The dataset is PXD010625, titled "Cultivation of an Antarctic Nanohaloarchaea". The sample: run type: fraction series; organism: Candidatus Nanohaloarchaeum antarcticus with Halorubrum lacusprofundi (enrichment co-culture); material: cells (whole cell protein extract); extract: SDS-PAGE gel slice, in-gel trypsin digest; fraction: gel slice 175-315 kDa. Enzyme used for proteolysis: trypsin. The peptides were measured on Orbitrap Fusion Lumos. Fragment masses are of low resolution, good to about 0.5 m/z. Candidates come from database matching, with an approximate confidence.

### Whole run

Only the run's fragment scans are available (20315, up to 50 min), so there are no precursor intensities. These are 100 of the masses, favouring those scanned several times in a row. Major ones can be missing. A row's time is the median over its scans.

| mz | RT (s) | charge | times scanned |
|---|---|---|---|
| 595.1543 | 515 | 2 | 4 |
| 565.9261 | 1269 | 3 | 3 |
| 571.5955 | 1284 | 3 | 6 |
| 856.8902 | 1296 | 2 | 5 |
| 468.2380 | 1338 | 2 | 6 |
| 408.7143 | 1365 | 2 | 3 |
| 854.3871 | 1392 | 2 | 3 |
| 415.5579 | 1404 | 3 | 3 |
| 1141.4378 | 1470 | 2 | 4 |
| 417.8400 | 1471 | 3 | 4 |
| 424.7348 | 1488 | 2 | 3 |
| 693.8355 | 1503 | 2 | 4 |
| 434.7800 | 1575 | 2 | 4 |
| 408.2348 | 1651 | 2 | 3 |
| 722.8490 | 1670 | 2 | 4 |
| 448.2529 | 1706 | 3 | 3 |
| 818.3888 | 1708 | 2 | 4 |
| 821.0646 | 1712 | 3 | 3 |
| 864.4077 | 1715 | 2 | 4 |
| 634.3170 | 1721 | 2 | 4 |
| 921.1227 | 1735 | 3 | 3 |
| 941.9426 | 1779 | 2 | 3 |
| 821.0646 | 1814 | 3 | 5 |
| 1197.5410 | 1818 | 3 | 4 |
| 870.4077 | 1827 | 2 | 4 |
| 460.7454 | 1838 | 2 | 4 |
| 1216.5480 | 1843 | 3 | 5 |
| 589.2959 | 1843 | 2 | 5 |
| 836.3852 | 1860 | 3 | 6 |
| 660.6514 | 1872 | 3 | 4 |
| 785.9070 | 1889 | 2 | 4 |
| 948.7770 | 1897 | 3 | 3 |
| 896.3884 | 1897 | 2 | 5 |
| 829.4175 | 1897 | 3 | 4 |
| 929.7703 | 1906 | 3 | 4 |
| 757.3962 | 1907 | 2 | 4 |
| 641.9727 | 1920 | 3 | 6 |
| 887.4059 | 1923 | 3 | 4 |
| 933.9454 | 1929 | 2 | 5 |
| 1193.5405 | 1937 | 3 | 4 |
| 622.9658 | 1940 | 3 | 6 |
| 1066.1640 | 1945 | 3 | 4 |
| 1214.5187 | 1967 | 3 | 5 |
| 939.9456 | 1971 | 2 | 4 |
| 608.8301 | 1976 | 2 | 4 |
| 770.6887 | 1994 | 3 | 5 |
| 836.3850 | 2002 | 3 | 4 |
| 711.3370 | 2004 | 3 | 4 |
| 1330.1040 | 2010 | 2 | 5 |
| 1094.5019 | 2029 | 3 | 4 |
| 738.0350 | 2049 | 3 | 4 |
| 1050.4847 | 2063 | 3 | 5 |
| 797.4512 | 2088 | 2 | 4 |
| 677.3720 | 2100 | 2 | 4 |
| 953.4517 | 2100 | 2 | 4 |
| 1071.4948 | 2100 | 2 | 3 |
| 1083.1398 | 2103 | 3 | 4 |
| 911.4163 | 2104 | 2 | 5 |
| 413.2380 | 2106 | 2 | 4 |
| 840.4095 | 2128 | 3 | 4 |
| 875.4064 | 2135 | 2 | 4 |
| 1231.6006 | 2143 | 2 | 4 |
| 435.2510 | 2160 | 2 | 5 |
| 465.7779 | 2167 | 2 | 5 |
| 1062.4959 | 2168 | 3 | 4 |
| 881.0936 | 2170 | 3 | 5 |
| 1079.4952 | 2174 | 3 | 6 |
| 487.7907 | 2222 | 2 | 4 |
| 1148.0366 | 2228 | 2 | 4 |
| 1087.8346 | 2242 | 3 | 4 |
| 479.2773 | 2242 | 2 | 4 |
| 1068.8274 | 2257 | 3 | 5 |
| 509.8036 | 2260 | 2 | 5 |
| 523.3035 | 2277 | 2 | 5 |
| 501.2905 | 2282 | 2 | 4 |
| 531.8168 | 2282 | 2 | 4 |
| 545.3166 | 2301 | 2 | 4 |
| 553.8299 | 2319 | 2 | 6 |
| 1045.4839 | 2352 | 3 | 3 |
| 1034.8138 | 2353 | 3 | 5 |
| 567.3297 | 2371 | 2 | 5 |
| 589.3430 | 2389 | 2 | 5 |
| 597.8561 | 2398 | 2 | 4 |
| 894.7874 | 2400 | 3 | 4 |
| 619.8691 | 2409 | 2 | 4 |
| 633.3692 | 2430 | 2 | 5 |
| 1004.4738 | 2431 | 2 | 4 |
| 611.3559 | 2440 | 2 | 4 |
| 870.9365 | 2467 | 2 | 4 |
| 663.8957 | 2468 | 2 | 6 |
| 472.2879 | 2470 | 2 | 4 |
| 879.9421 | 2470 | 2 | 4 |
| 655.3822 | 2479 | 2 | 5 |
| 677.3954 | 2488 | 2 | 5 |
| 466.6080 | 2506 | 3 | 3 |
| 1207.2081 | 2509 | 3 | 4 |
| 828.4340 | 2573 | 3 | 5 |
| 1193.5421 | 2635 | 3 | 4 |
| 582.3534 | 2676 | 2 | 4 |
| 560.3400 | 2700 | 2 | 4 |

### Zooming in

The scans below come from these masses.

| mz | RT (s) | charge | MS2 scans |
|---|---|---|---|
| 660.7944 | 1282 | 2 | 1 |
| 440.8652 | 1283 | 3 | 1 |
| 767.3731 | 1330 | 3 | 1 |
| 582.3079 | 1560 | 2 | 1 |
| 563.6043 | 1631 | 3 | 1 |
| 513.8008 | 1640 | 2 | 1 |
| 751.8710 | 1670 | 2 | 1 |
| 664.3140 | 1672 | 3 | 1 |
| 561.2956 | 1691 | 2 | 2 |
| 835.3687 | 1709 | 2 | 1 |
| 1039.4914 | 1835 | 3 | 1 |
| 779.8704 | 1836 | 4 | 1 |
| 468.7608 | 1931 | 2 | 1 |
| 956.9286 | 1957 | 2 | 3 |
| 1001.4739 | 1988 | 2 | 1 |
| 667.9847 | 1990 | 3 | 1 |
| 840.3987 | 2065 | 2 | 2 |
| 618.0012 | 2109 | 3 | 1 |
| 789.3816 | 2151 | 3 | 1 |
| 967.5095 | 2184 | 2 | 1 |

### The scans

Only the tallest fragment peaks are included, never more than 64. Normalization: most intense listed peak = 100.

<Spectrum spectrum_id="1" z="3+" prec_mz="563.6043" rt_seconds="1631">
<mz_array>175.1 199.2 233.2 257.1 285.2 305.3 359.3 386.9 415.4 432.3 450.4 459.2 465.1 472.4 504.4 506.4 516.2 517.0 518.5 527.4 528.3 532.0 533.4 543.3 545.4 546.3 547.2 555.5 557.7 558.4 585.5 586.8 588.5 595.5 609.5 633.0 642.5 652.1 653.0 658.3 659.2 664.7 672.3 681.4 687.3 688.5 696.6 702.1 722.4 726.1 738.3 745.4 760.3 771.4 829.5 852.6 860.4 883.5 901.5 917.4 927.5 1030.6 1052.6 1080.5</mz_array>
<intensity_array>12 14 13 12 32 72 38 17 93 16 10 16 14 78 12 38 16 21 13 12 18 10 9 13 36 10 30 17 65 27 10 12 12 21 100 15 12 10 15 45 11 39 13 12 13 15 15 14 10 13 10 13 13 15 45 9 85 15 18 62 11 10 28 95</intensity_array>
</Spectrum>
Candidate: GDRVDDSDGYHLLAR - 0.99
Fragment ions:
175.1: y1
305.3: y5^2+
359.3: y3
386.9: y6^2+
415.4: y7^2+
450.4: b9-H2O^2+
459.2: b9^2+
472.4: y4
506.4: y13^3+
516.2: y9^2+
532.0: b10-H2O^2+
543.3: b5
557.7: parent-H2O^3+
609.5: y5 or b11^2+
658.3: b6
659.2: b6 M+1
722.4: b13^2+
745.4: b7
829.5: y7
860.4: b8
917.4: b9
927.5: y8-NH3
1080.5: b10

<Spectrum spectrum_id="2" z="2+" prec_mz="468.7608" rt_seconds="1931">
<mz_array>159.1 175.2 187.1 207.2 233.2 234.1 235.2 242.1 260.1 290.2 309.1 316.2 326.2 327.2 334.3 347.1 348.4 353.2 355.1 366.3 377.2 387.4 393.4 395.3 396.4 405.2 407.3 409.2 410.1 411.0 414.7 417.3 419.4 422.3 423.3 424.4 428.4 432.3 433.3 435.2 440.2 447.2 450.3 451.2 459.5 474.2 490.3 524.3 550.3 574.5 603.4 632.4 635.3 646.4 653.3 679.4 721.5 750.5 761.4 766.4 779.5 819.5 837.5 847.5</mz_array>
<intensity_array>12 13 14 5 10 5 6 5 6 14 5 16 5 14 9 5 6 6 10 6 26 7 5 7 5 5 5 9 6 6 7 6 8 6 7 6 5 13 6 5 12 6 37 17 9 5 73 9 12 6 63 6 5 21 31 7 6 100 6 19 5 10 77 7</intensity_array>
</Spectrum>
Candidate: VSFLISDR - 0.99
Fragment ions:
159.1: a2
175.2: y1
187.1: b2
290.2: y2
316.2: b3-H2O
334.3: b3
377.2: y3
419.4: y7^2+
490.3: y4
603.4: y5
750.5: y6
819.5: y7-H2O
837.5: y7

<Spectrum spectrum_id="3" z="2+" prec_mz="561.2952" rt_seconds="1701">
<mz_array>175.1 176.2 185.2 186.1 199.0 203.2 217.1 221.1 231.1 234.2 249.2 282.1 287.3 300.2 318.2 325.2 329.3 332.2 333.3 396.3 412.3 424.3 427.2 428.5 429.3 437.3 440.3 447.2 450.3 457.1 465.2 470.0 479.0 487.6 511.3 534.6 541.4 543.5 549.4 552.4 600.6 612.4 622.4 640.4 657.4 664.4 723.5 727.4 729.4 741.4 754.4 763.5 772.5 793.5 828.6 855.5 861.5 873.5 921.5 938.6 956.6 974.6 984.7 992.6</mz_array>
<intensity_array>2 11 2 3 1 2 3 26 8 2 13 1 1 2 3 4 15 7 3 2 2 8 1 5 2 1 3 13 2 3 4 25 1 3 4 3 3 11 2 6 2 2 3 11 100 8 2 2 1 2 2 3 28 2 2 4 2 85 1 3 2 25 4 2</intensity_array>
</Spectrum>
Candidate: FTTDPINVSK - 0.99
Fragment ions:
217.1: y2-NH3
221.1: a2
231.1: b2-H2O
234.2: y2
249.2: b2
329.3: y6^2+
332.2: b3-H2O
447.2: b4-H2O or y4
465.2: b4
552.4: parent-H2O^2+
640.4: y6-NH3
657.4: y6
754.4: y7-H2O
772.5: y7
855.5: y8-H2O
873.5: y8
974.6: y9

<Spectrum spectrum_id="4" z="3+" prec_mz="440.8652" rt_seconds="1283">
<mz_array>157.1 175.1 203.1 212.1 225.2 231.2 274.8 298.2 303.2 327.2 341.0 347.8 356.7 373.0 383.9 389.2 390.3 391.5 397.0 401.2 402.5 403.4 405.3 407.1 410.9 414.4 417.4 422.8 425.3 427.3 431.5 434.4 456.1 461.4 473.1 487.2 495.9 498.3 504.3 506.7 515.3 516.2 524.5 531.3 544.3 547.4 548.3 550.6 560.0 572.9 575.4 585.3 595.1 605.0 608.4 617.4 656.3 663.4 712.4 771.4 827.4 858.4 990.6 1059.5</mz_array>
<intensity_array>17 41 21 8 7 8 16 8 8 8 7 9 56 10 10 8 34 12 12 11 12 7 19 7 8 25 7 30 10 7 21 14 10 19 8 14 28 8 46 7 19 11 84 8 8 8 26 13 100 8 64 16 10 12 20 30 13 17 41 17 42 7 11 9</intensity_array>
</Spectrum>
Candidate: SDAGYDHATVER - 0.99
Fragment ions:
175.1: y1
203.1: b2
303.2: a4
347.8: y6-H2O^2+
356.7: y6^2+
414.4: y7^2+
495.9: y8^2+
504.3: y4
515.3: y9-H2O^2+
524.5: y9^2+
560.0: y10^2+
575.4: y5
608.4: y11-H2O^2+
617.4: y11^2+
712.4: y6
827.4: y7
990.6: y8

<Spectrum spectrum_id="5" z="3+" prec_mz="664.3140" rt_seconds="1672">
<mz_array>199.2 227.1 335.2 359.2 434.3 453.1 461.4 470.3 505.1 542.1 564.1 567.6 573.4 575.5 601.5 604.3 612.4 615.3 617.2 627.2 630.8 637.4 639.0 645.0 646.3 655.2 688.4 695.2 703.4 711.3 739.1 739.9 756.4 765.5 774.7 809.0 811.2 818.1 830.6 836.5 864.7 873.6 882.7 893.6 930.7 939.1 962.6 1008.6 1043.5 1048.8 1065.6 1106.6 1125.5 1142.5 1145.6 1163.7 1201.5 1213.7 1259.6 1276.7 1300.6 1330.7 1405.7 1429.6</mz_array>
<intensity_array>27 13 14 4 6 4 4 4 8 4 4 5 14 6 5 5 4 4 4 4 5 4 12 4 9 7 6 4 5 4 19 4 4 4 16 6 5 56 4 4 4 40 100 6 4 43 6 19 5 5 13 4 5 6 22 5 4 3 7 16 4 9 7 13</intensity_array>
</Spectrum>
Candidate: ILESAAEMHDC[Carbamidomethyl]EVAVSTK at M+1 - 0.99
Fragment ions:
199.2: a2
227.1: b2
335.2: y3
434.3: y4
505.1: y9^2+
573.4: y10^2+
604.3: y6
639.0: y11^2+
703.4: y12^2+
739.1: y13^2+
774.7: y14^2+
809.0: y15-H2O^2+
818.1: y15^2+
873.6: y16-H2O^2+
882.7: y16^2+
893.6: y8
939.1: y17^2+
1008.6: y9
1145.6: y10
1276.7: y11
1405.7: y12

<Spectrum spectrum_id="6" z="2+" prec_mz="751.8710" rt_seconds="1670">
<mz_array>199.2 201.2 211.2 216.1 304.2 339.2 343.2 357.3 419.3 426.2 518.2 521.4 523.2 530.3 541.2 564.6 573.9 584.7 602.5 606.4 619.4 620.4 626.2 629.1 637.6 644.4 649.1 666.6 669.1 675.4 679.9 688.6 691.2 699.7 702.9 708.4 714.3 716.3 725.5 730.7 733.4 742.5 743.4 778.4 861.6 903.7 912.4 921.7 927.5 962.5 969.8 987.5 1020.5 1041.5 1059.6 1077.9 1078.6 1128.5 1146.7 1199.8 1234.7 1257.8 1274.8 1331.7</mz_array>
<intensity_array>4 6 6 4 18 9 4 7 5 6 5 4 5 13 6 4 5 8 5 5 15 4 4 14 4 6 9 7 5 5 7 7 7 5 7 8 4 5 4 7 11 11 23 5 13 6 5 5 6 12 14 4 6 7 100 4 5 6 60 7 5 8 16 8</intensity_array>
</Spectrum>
Candidate: EVQSPTLETVDER - 0.99
Fragment ions:
201.2: a2
211.2: b2-H2O
304.2: y2
339.2: b3-H2O
357.3: b3
419.3: y3
426.2: b4-H2O
518.2: y4
523.2: b5-H2O
530.3: y9^2+
573.9: y10^2+
602.5: y5-NH3
619.4: y5
620.4: y5 M+1
629.1: y11-H2O^2+
861.6: y7
962.5: y8
1059.6: y9
1146.7: y10
1257.8: y11-NH3
1274.8: y11

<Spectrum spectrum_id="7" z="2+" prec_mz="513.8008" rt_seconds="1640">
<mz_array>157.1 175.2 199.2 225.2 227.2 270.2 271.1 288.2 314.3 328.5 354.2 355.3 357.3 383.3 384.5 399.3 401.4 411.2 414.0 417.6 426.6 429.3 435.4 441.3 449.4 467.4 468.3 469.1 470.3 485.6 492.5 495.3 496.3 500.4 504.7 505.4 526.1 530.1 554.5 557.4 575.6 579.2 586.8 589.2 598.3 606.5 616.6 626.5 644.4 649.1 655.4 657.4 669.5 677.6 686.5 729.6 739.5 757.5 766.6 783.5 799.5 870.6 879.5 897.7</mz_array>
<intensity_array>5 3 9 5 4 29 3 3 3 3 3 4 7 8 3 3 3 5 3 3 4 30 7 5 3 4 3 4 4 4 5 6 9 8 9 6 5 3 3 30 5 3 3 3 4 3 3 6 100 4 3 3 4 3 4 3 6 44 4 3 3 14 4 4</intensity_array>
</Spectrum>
Candidate: GVLISGAPGAGK - 0.99
Fragment ions:
157.1: b2
270.2: b3
355.3: a4
383.3: b4
384.5: b4 M+1
429.3: y5
470.3: b5
504.7: parent-H2O^2+
557.4: y7
598.3: b7
626.5: y8-H2O
644.4: y8
739.5: y9-H2O
757.5: y9
870.6: y10

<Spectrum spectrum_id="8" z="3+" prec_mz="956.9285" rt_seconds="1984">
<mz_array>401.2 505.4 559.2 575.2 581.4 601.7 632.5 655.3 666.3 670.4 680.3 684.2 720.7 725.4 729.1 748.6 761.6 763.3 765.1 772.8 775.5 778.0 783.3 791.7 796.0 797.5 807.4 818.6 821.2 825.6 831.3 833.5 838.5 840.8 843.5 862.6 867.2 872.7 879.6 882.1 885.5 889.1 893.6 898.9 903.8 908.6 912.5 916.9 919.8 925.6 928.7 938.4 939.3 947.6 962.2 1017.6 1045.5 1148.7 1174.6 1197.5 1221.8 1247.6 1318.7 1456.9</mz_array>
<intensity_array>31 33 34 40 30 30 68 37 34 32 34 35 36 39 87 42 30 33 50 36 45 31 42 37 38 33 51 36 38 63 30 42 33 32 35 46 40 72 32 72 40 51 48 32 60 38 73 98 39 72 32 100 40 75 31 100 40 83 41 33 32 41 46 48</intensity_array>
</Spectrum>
Candidate: none found

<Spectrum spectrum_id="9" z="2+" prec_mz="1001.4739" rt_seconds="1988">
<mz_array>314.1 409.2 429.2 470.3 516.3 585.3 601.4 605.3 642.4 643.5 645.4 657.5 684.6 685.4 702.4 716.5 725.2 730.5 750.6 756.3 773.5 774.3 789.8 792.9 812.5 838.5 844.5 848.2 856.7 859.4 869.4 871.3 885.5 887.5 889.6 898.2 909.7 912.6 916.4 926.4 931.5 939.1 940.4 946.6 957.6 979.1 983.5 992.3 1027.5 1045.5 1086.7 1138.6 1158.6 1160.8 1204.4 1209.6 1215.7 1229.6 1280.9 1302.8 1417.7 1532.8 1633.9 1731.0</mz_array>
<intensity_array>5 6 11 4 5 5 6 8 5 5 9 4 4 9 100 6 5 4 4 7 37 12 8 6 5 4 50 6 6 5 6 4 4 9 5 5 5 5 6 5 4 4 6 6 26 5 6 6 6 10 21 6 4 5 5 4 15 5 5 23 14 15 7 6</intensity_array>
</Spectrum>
Candidate: VGDPTDDSEEIAAPPVSFR - 0.99
Fragment ions:
409.2: y3
470.3: b5
585.3: b6
605.3: y5
684.6: y6-H2O
685.4: y6-NH3
702.4: y6
773.5: y7
774.3: y7 M+1
844.5: y8
916.4: b9
957.6: y9
1027.5: b10-H2O
1045.5: b10
1086.7: y10
1158.6: b11
1215.7: y11
1229.6: b12
1302.8: y12
1417.7: y13
1532.8: y14
1633.9: y15
1731.0: y16

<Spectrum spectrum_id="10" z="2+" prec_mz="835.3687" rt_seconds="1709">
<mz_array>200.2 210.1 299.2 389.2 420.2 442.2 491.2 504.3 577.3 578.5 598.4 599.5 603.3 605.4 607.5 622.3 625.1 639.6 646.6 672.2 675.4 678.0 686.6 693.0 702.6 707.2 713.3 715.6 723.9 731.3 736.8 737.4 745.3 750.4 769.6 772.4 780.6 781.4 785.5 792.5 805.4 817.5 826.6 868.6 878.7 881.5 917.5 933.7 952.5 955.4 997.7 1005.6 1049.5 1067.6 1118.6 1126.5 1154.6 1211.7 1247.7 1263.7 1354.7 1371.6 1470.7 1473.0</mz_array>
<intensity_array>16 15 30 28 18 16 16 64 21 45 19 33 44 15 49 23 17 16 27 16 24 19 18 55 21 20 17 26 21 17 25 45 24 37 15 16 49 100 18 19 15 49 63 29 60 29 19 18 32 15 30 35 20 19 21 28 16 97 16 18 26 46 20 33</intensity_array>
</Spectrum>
Candidate: QAVC[Carbamidomethyl]GSDAMFVN[Deamidated]GGQK - 0.98
Fragment ions:
200.2: b2
299.2: b3
389.2: y4
442.2: b4-NH3
504.3: y5
603.3: y6 or b6
686.6: y13^2+
750.4: y7
772.4: b8-NH3
826.6: parent-H2O^2+
881.5: y8
952.5: y9
1049.5: b10-H2O or y10-H2O
1154.6: y11
1211.7: y12
1371.6: y13
1470.7: y14

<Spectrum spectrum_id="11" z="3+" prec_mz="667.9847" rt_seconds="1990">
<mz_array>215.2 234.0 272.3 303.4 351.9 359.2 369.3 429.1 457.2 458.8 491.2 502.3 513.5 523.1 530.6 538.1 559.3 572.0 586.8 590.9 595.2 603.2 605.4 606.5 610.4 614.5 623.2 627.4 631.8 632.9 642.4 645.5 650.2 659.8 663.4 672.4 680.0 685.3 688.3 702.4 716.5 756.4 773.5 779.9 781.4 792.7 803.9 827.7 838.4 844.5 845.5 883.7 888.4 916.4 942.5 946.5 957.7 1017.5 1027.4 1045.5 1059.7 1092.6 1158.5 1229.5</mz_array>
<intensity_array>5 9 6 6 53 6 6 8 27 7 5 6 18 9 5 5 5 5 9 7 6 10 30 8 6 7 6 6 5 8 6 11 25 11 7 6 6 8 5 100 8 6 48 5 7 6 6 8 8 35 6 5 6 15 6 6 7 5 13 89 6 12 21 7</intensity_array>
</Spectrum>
Same neutral mass as scan 9, in a different charge state and at about the same time. Shared peaks include that scan's b10, b11, b12, y5, y6, y7, y8 and y9.
Candidate: VGDPTDDSEEIAAPPVSFR - 0.90
Fragment ions:
272.3: b3
303.4: y5^2+
351.9: y6^2+
369.3: b4
458.8: b9^2+
523.1: b10^2+
605.4: y5
606.5: y5 M+1
702.4: y6
773.5: y7
844.5: y8
845.5: y8 M+1
916.4: b9
957.7: y9
1027.4: b10-H2O
1045.5: b10
1158.5: b11
1229.5: b12

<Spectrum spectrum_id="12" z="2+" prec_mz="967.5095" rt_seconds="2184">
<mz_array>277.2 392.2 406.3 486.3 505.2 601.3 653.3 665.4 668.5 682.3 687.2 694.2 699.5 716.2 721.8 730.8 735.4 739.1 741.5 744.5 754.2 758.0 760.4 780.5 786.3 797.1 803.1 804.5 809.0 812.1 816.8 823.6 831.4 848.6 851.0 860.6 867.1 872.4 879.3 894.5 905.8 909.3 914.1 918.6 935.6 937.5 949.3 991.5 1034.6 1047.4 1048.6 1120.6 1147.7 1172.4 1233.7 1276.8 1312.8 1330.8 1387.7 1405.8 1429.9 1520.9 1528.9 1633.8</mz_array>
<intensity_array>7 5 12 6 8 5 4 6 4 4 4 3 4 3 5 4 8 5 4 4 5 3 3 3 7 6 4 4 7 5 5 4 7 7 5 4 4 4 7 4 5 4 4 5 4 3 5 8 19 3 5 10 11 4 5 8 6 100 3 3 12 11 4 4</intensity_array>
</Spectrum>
Candidate: LYEVVPIETSSDDLVVR - 0.99
Fragment ions:
277.2: b2
406.3: b3
486.3: y4
505.2: b4
601.3: y5
699.5: y6-NH3
872.4: y8-H2O
991.5: y9
1120.6: y10
1233.7: y11
1312.8: y12-H2O
1330.8: y12
1429.9: y13
1528.9: y14

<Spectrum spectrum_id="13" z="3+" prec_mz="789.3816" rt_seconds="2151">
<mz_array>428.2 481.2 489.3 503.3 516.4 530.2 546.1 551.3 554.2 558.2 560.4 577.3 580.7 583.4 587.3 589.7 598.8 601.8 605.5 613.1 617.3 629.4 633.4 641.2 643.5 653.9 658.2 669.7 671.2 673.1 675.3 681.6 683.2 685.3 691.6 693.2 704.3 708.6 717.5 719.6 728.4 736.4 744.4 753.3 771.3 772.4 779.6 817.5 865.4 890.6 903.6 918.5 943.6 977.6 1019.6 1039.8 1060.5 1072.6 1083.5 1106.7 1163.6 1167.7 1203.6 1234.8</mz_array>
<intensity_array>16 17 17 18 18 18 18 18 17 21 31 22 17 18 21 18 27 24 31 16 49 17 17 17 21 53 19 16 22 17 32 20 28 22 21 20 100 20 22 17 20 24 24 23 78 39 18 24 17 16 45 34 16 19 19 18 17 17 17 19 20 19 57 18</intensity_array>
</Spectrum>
Candidate: DVGLGYMELGQPSTTLSGGEAQR - 0.99
Fragment ions:
503.3: y4
560.4: y5
605.5: b6
617.3: y6
704.3: y7
736.4: b7
817.5: y8
865.4: b8
918.5: y9
1019.6: y10
1106.7: y11
1163.6: b11
1203.6: y12

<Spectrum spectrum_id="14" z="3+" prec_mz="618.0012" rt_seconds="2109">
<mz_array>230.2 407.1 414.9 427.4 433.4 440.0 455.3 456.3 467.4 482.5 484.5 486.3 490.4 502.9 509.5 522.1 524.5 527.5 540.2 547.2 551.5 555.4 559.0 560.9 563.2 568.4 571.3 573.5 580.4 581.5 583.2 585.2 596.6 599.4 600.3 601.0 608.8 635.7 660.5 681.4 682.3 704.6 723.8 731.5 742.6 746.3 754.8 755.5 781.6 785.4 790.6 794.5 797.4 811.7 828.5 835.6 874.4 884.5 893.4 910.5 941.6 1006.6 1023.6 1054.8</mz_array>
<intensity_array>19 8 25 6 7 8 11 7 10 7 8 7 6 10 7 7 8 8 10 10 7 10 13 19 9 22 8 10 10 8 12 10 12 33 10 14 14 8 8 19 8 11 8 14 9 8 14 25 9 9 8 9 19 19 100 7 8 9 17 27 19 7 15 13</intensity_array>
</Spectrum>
Candidate: DNITTDHIIPATADILK at M+1 - 0.99
Fragment ions:
230.2: b2
414.9: y8^2+
560.9: b10^2+
596.6: y11^2+ or b11^2+
660.5: y6
704.6: y13^2+
731.5: y7
754.8: y14^2+
797.4: b7
811.7: y15^2+
828.5: y8
910.5: b8
941.6: y9
1006.6: b9-NH3
1023.6: b9
1054.8: y10

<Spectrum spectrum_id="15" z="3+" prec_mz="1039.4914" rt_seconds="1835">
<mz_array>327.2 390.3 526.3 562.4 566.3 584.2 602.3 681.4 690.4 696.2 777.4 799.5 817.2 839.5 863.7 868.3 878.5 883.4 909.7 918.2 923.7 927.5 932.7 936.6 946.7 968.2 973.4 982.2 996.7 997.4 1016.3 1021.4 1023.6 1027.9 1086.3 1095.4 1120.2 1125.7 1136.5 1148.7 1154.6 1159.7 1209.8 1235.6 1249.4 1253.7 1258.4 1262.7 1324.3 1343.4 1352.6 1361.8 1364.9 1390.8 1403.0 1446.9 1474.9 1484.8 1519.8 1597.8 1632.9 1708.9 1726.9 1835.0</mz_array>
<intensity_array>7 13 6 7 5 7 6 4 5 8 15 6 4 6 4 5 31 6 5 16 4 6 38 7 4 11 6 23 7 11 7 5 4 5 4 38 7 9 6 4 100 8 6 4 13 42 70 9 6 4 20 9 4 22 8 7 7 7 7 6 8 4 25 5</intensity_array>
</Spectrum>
Candidate: AGPSTGMPTKPEQSDLEHVLYTSQGDSQR - 0.99
Fragment ions:
390.3: y3
562.4: y5
602.3: b7
681.4: b8-H2O
690.4: y6
696.2: y12^2+
777.4: y7
799.5: b16^2+
817.2: y14^2+
878.5: y8
918.2: y16^2+
923.7: b18-H2O^2+
932.7: b18^2+
982.2: y17^2+ or b19^2+
1023.6: y9-H2O
1095.4: y19^2+
1120.2: b21^2+
1154.6: y10 or b12
1209.8: y21^2+
1235.6: y11-H2O
1249.4: y22-H2O^2+
1253.7: y11
1258.4: y22^2+
1352.6: y24^2+
1390.8: y12
1403.0: y25^2+
1484.8: b15
1519.8: y13
1597.8: b16
1632.9: y14
1708.9: b17-H2O
1726.9: b17
1835.0: y16

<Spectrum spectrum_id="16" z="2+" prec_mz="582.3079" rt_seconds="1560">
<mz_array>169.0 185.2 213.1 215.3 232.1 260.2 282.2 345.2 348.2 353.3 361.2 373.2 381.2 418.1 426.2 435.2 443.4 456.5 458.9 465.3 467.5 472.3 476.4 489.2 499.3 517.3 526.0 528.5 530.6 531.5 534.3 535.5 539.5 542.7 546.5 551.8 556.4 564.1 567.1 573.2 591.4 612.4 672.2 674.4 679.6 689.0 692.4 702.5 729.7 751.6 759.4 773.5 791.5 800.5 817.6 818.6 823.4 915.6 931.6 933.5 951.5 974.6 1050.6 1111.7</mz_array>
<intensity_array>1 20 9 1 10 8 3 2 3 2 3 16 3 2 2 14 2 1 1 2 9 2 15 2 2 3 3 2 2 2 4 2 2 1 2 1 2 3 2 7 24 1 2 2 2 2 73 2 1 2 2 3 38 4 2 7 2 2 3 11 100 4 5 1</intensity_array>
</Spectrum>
Candidate: LVC[Carbamidomethyl]VTGVSGSGK - 0.99
Fragment ions:
185.2: a2
213.1: b2
348.2: y4
373.2: b3
435.2: y5
467.5: y10-H2O^2+
472.3: b4
476.4: y10^2+
517.3: y6-NH3
526.0: y11^2+
534.3: y6
535.5: y6 M+1
591.4: y7
674.4: y8-H2O
692.4: y8
773.5: y9-H2O
791.5: y9
933.5: y10-H2O
951.5: y10
1050.6: y11

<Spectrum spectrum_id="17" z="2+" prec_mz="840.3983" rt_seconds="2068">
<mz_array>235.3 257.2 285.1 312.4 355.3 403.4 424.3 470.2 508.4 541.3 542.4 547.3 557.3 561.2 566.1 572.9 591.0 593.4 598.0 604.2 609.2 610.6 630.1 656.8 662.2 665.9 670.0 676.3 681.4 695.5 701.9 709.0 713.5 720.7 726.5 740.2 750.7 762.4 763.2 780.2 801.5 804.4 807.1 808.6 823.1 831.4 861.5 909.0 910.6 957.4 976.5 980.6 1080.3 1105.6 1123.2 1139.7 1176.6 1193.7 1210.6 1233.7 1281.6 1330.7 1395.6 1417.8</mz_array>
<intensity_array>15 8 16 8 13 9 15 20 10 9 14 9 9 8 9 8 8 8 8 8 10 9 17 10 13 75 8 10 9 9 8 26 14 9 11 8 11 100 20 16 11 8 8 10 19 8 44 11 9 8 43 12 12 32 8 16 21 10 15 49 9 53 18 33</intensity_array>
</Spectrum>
Candidate: YVSPGAEDVPFDLDR - 0.99
Fragment ions:
235.3: a2
403.4: y3
547.3: a6
557.3: b6-H2O
665.9: y12^2+
762.4: y6
763.2: y6 M+1
801.5: b8-H2O
831.4: parent-H2O^2+
861.5: y7
976.5: y8
1105.6: y9
1176.6: y10
1233.7: y11
1330.7: y12
1417.8: y13

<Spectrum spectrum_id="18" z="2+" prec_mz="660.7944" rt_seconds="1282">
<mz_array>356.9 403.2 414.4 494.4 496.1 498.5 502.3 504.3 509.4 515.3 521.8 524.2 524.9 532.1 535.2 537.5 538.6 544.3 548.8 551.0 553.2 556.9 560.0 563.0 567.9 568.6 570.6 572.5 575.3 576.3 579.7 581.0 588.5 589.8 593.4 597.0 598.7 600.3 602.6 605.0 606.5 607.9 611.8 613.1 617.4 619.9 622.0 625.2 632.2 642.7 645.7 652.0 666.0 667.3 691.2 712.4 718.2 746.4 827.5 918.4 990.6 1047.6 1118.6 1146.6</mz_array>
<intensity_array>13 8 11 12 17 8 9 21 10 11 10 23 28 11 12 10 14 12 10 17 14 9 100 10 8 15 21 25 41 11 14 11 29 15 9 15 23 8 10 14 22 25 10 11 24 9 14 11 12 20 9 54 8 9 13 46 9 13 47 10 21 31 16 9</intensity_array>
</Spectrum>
The same neutral mass as scan 4, at another charge and at about the same time. Shared peaks include that scan's y5, y6, y6^2+, y7, y7^2+, y8, y10^2+ and y11^2+.
Candidate: SDAGYDHATVER - 0.99
Fragment ions:
356.9: y6^2+
403.2: y3
414.4: y7^2+
504.3: y4
560.0: y10^2+
575.3: y5
576.3: y5 M+1
617.4: y11^2+
652.0: parent-H2O^2+
712.4: y6
746.4: b7
827.5: y7
918.4: b9
990.6: y8
1047.6: y9
1118.6: y10

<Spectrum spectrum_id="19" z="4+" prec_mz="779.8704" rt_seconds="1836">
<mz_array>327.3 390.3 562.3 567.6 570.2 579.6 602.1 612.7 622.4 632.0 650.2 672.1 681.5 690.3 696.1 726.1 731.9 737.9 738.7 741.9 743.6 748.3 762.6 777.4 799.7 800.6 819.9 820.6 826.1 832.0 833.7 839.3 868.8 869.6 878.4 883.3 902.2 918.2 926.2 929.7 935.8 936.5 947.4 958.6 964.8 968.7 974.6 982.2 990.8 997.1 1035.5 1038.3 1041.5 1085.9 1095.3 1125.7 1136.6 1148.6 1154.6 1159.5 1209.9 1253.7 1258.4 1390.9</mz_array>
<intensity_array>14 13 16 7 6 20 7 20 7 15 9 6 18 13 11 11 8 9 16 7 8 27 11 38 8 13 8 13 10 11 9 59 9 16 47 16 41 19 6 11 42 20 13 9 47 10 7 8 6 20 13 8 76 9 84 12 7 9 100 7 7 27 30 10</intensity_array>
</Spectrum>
Same neutral mass as scan 15, in a different charge state and at about the same time. Shared peaks include that scan's y7, y8, y11, y12^2+, y16^2+, y19^2+, y21^2+ and y22^2+.
Candidate: AGPSTGMPTKPEQSDLEHVLYTSQGDSQR - 0.99
Fragment ions:
390.3: y3
562.3: y5
612.7: y16^3+
690.3: y6
696.1: y12^2+
777.4: y7
799.7: b16^2+
839.3: y22^3+
878.4: y8
902.2: y24^3+
918.2: y16^2+
935.8: y25^3+
964.8: y26^3+
997.1: y27^3+
1041.5: y9
1095.3: y19^2+
1154.6: y10 or b12
1209.9: y21^2+
1253.7: y11
1258.4: y22^2+

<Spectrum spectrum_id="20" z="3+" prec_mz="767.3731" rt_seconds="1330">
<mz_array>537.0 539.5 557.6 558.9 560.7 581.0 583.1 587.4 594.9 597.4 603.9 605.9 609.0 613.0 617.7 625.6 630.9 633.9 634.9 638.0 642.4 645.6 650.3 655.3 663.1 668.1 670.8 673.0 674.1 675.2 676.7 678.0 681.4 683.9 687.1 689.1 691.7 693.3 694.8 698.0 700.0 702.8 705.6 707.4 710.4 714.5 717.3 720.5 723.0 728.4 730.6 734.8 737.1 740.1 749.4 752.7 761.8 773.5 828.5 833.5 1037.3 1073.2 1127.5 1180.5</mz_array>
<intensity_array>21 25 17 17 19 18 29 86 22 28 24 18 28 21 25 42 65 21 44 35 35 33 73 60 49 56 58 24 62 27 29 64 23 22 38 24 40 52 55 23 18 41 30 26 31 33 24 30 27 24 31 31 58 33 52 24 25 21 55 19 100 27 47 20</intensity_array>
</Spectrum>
Candidate: ARPATMAEPSDGAAETTSQPRR - 0.60
Fragment ions:
587.4: y11^2+
681.4: b7-H2O
737.1: y14^2+
828.5: b8
1037.3: y20^2+
1127.5: b11

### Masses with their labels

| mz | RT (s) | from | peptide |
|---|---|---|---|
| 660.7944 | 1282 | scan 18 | SDAGYDHATVER |
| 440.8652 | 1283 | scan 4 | SDAGYDHATVER |
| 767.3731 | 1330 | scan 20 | ARPATMAEPSDGAAETTSQPRR (uncertain) |
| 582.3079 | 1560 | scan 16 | LVC[Carbamidomethyl]VTGVSGSGK |
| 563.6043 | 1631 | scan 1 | GDRVDDSDGYHLLAR |
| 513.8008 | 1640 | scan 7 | GVLISGAPGAGK |
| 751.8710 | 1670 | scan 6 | EVQSPTLETVDER |
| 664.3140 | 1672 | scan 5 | ILESAAEMHDC[Carbamidomethyl]EVAVSTK at M+1 |
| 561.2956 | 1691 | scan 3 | FTTDPINVSK |
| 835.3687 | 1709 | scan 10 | QAVC[Carbamidomethyl]GSDAMFVN[Deamidated]GGQK |
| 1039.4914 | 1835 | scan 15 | AGPSTGMPTKPEQSDLEHVLYTSQGDSQR |
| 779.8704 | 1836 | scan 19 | AGPSTGMPTKPEQSDLEHVLYTSQGDSQR |
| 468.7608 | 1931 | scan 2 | VSFLISDR |
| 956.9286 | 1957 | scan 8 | no label |
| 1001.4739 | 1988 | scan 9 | VGDPTDDSEEIAAPPVSFR |
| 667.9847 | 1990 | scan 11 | VGDPTDDSEEIAAPPVSFR |
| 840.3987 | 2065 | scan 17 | YVSPGAEDVPFDLDR |
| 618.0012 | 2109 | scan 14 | DNITTDHIIPATADILK at M+1 |
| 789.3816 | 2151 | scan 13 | DVGLGYMELGQPSTTLSGGEAQR |
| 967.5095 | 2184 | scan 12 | LYEVVPIETSSDDLVVR |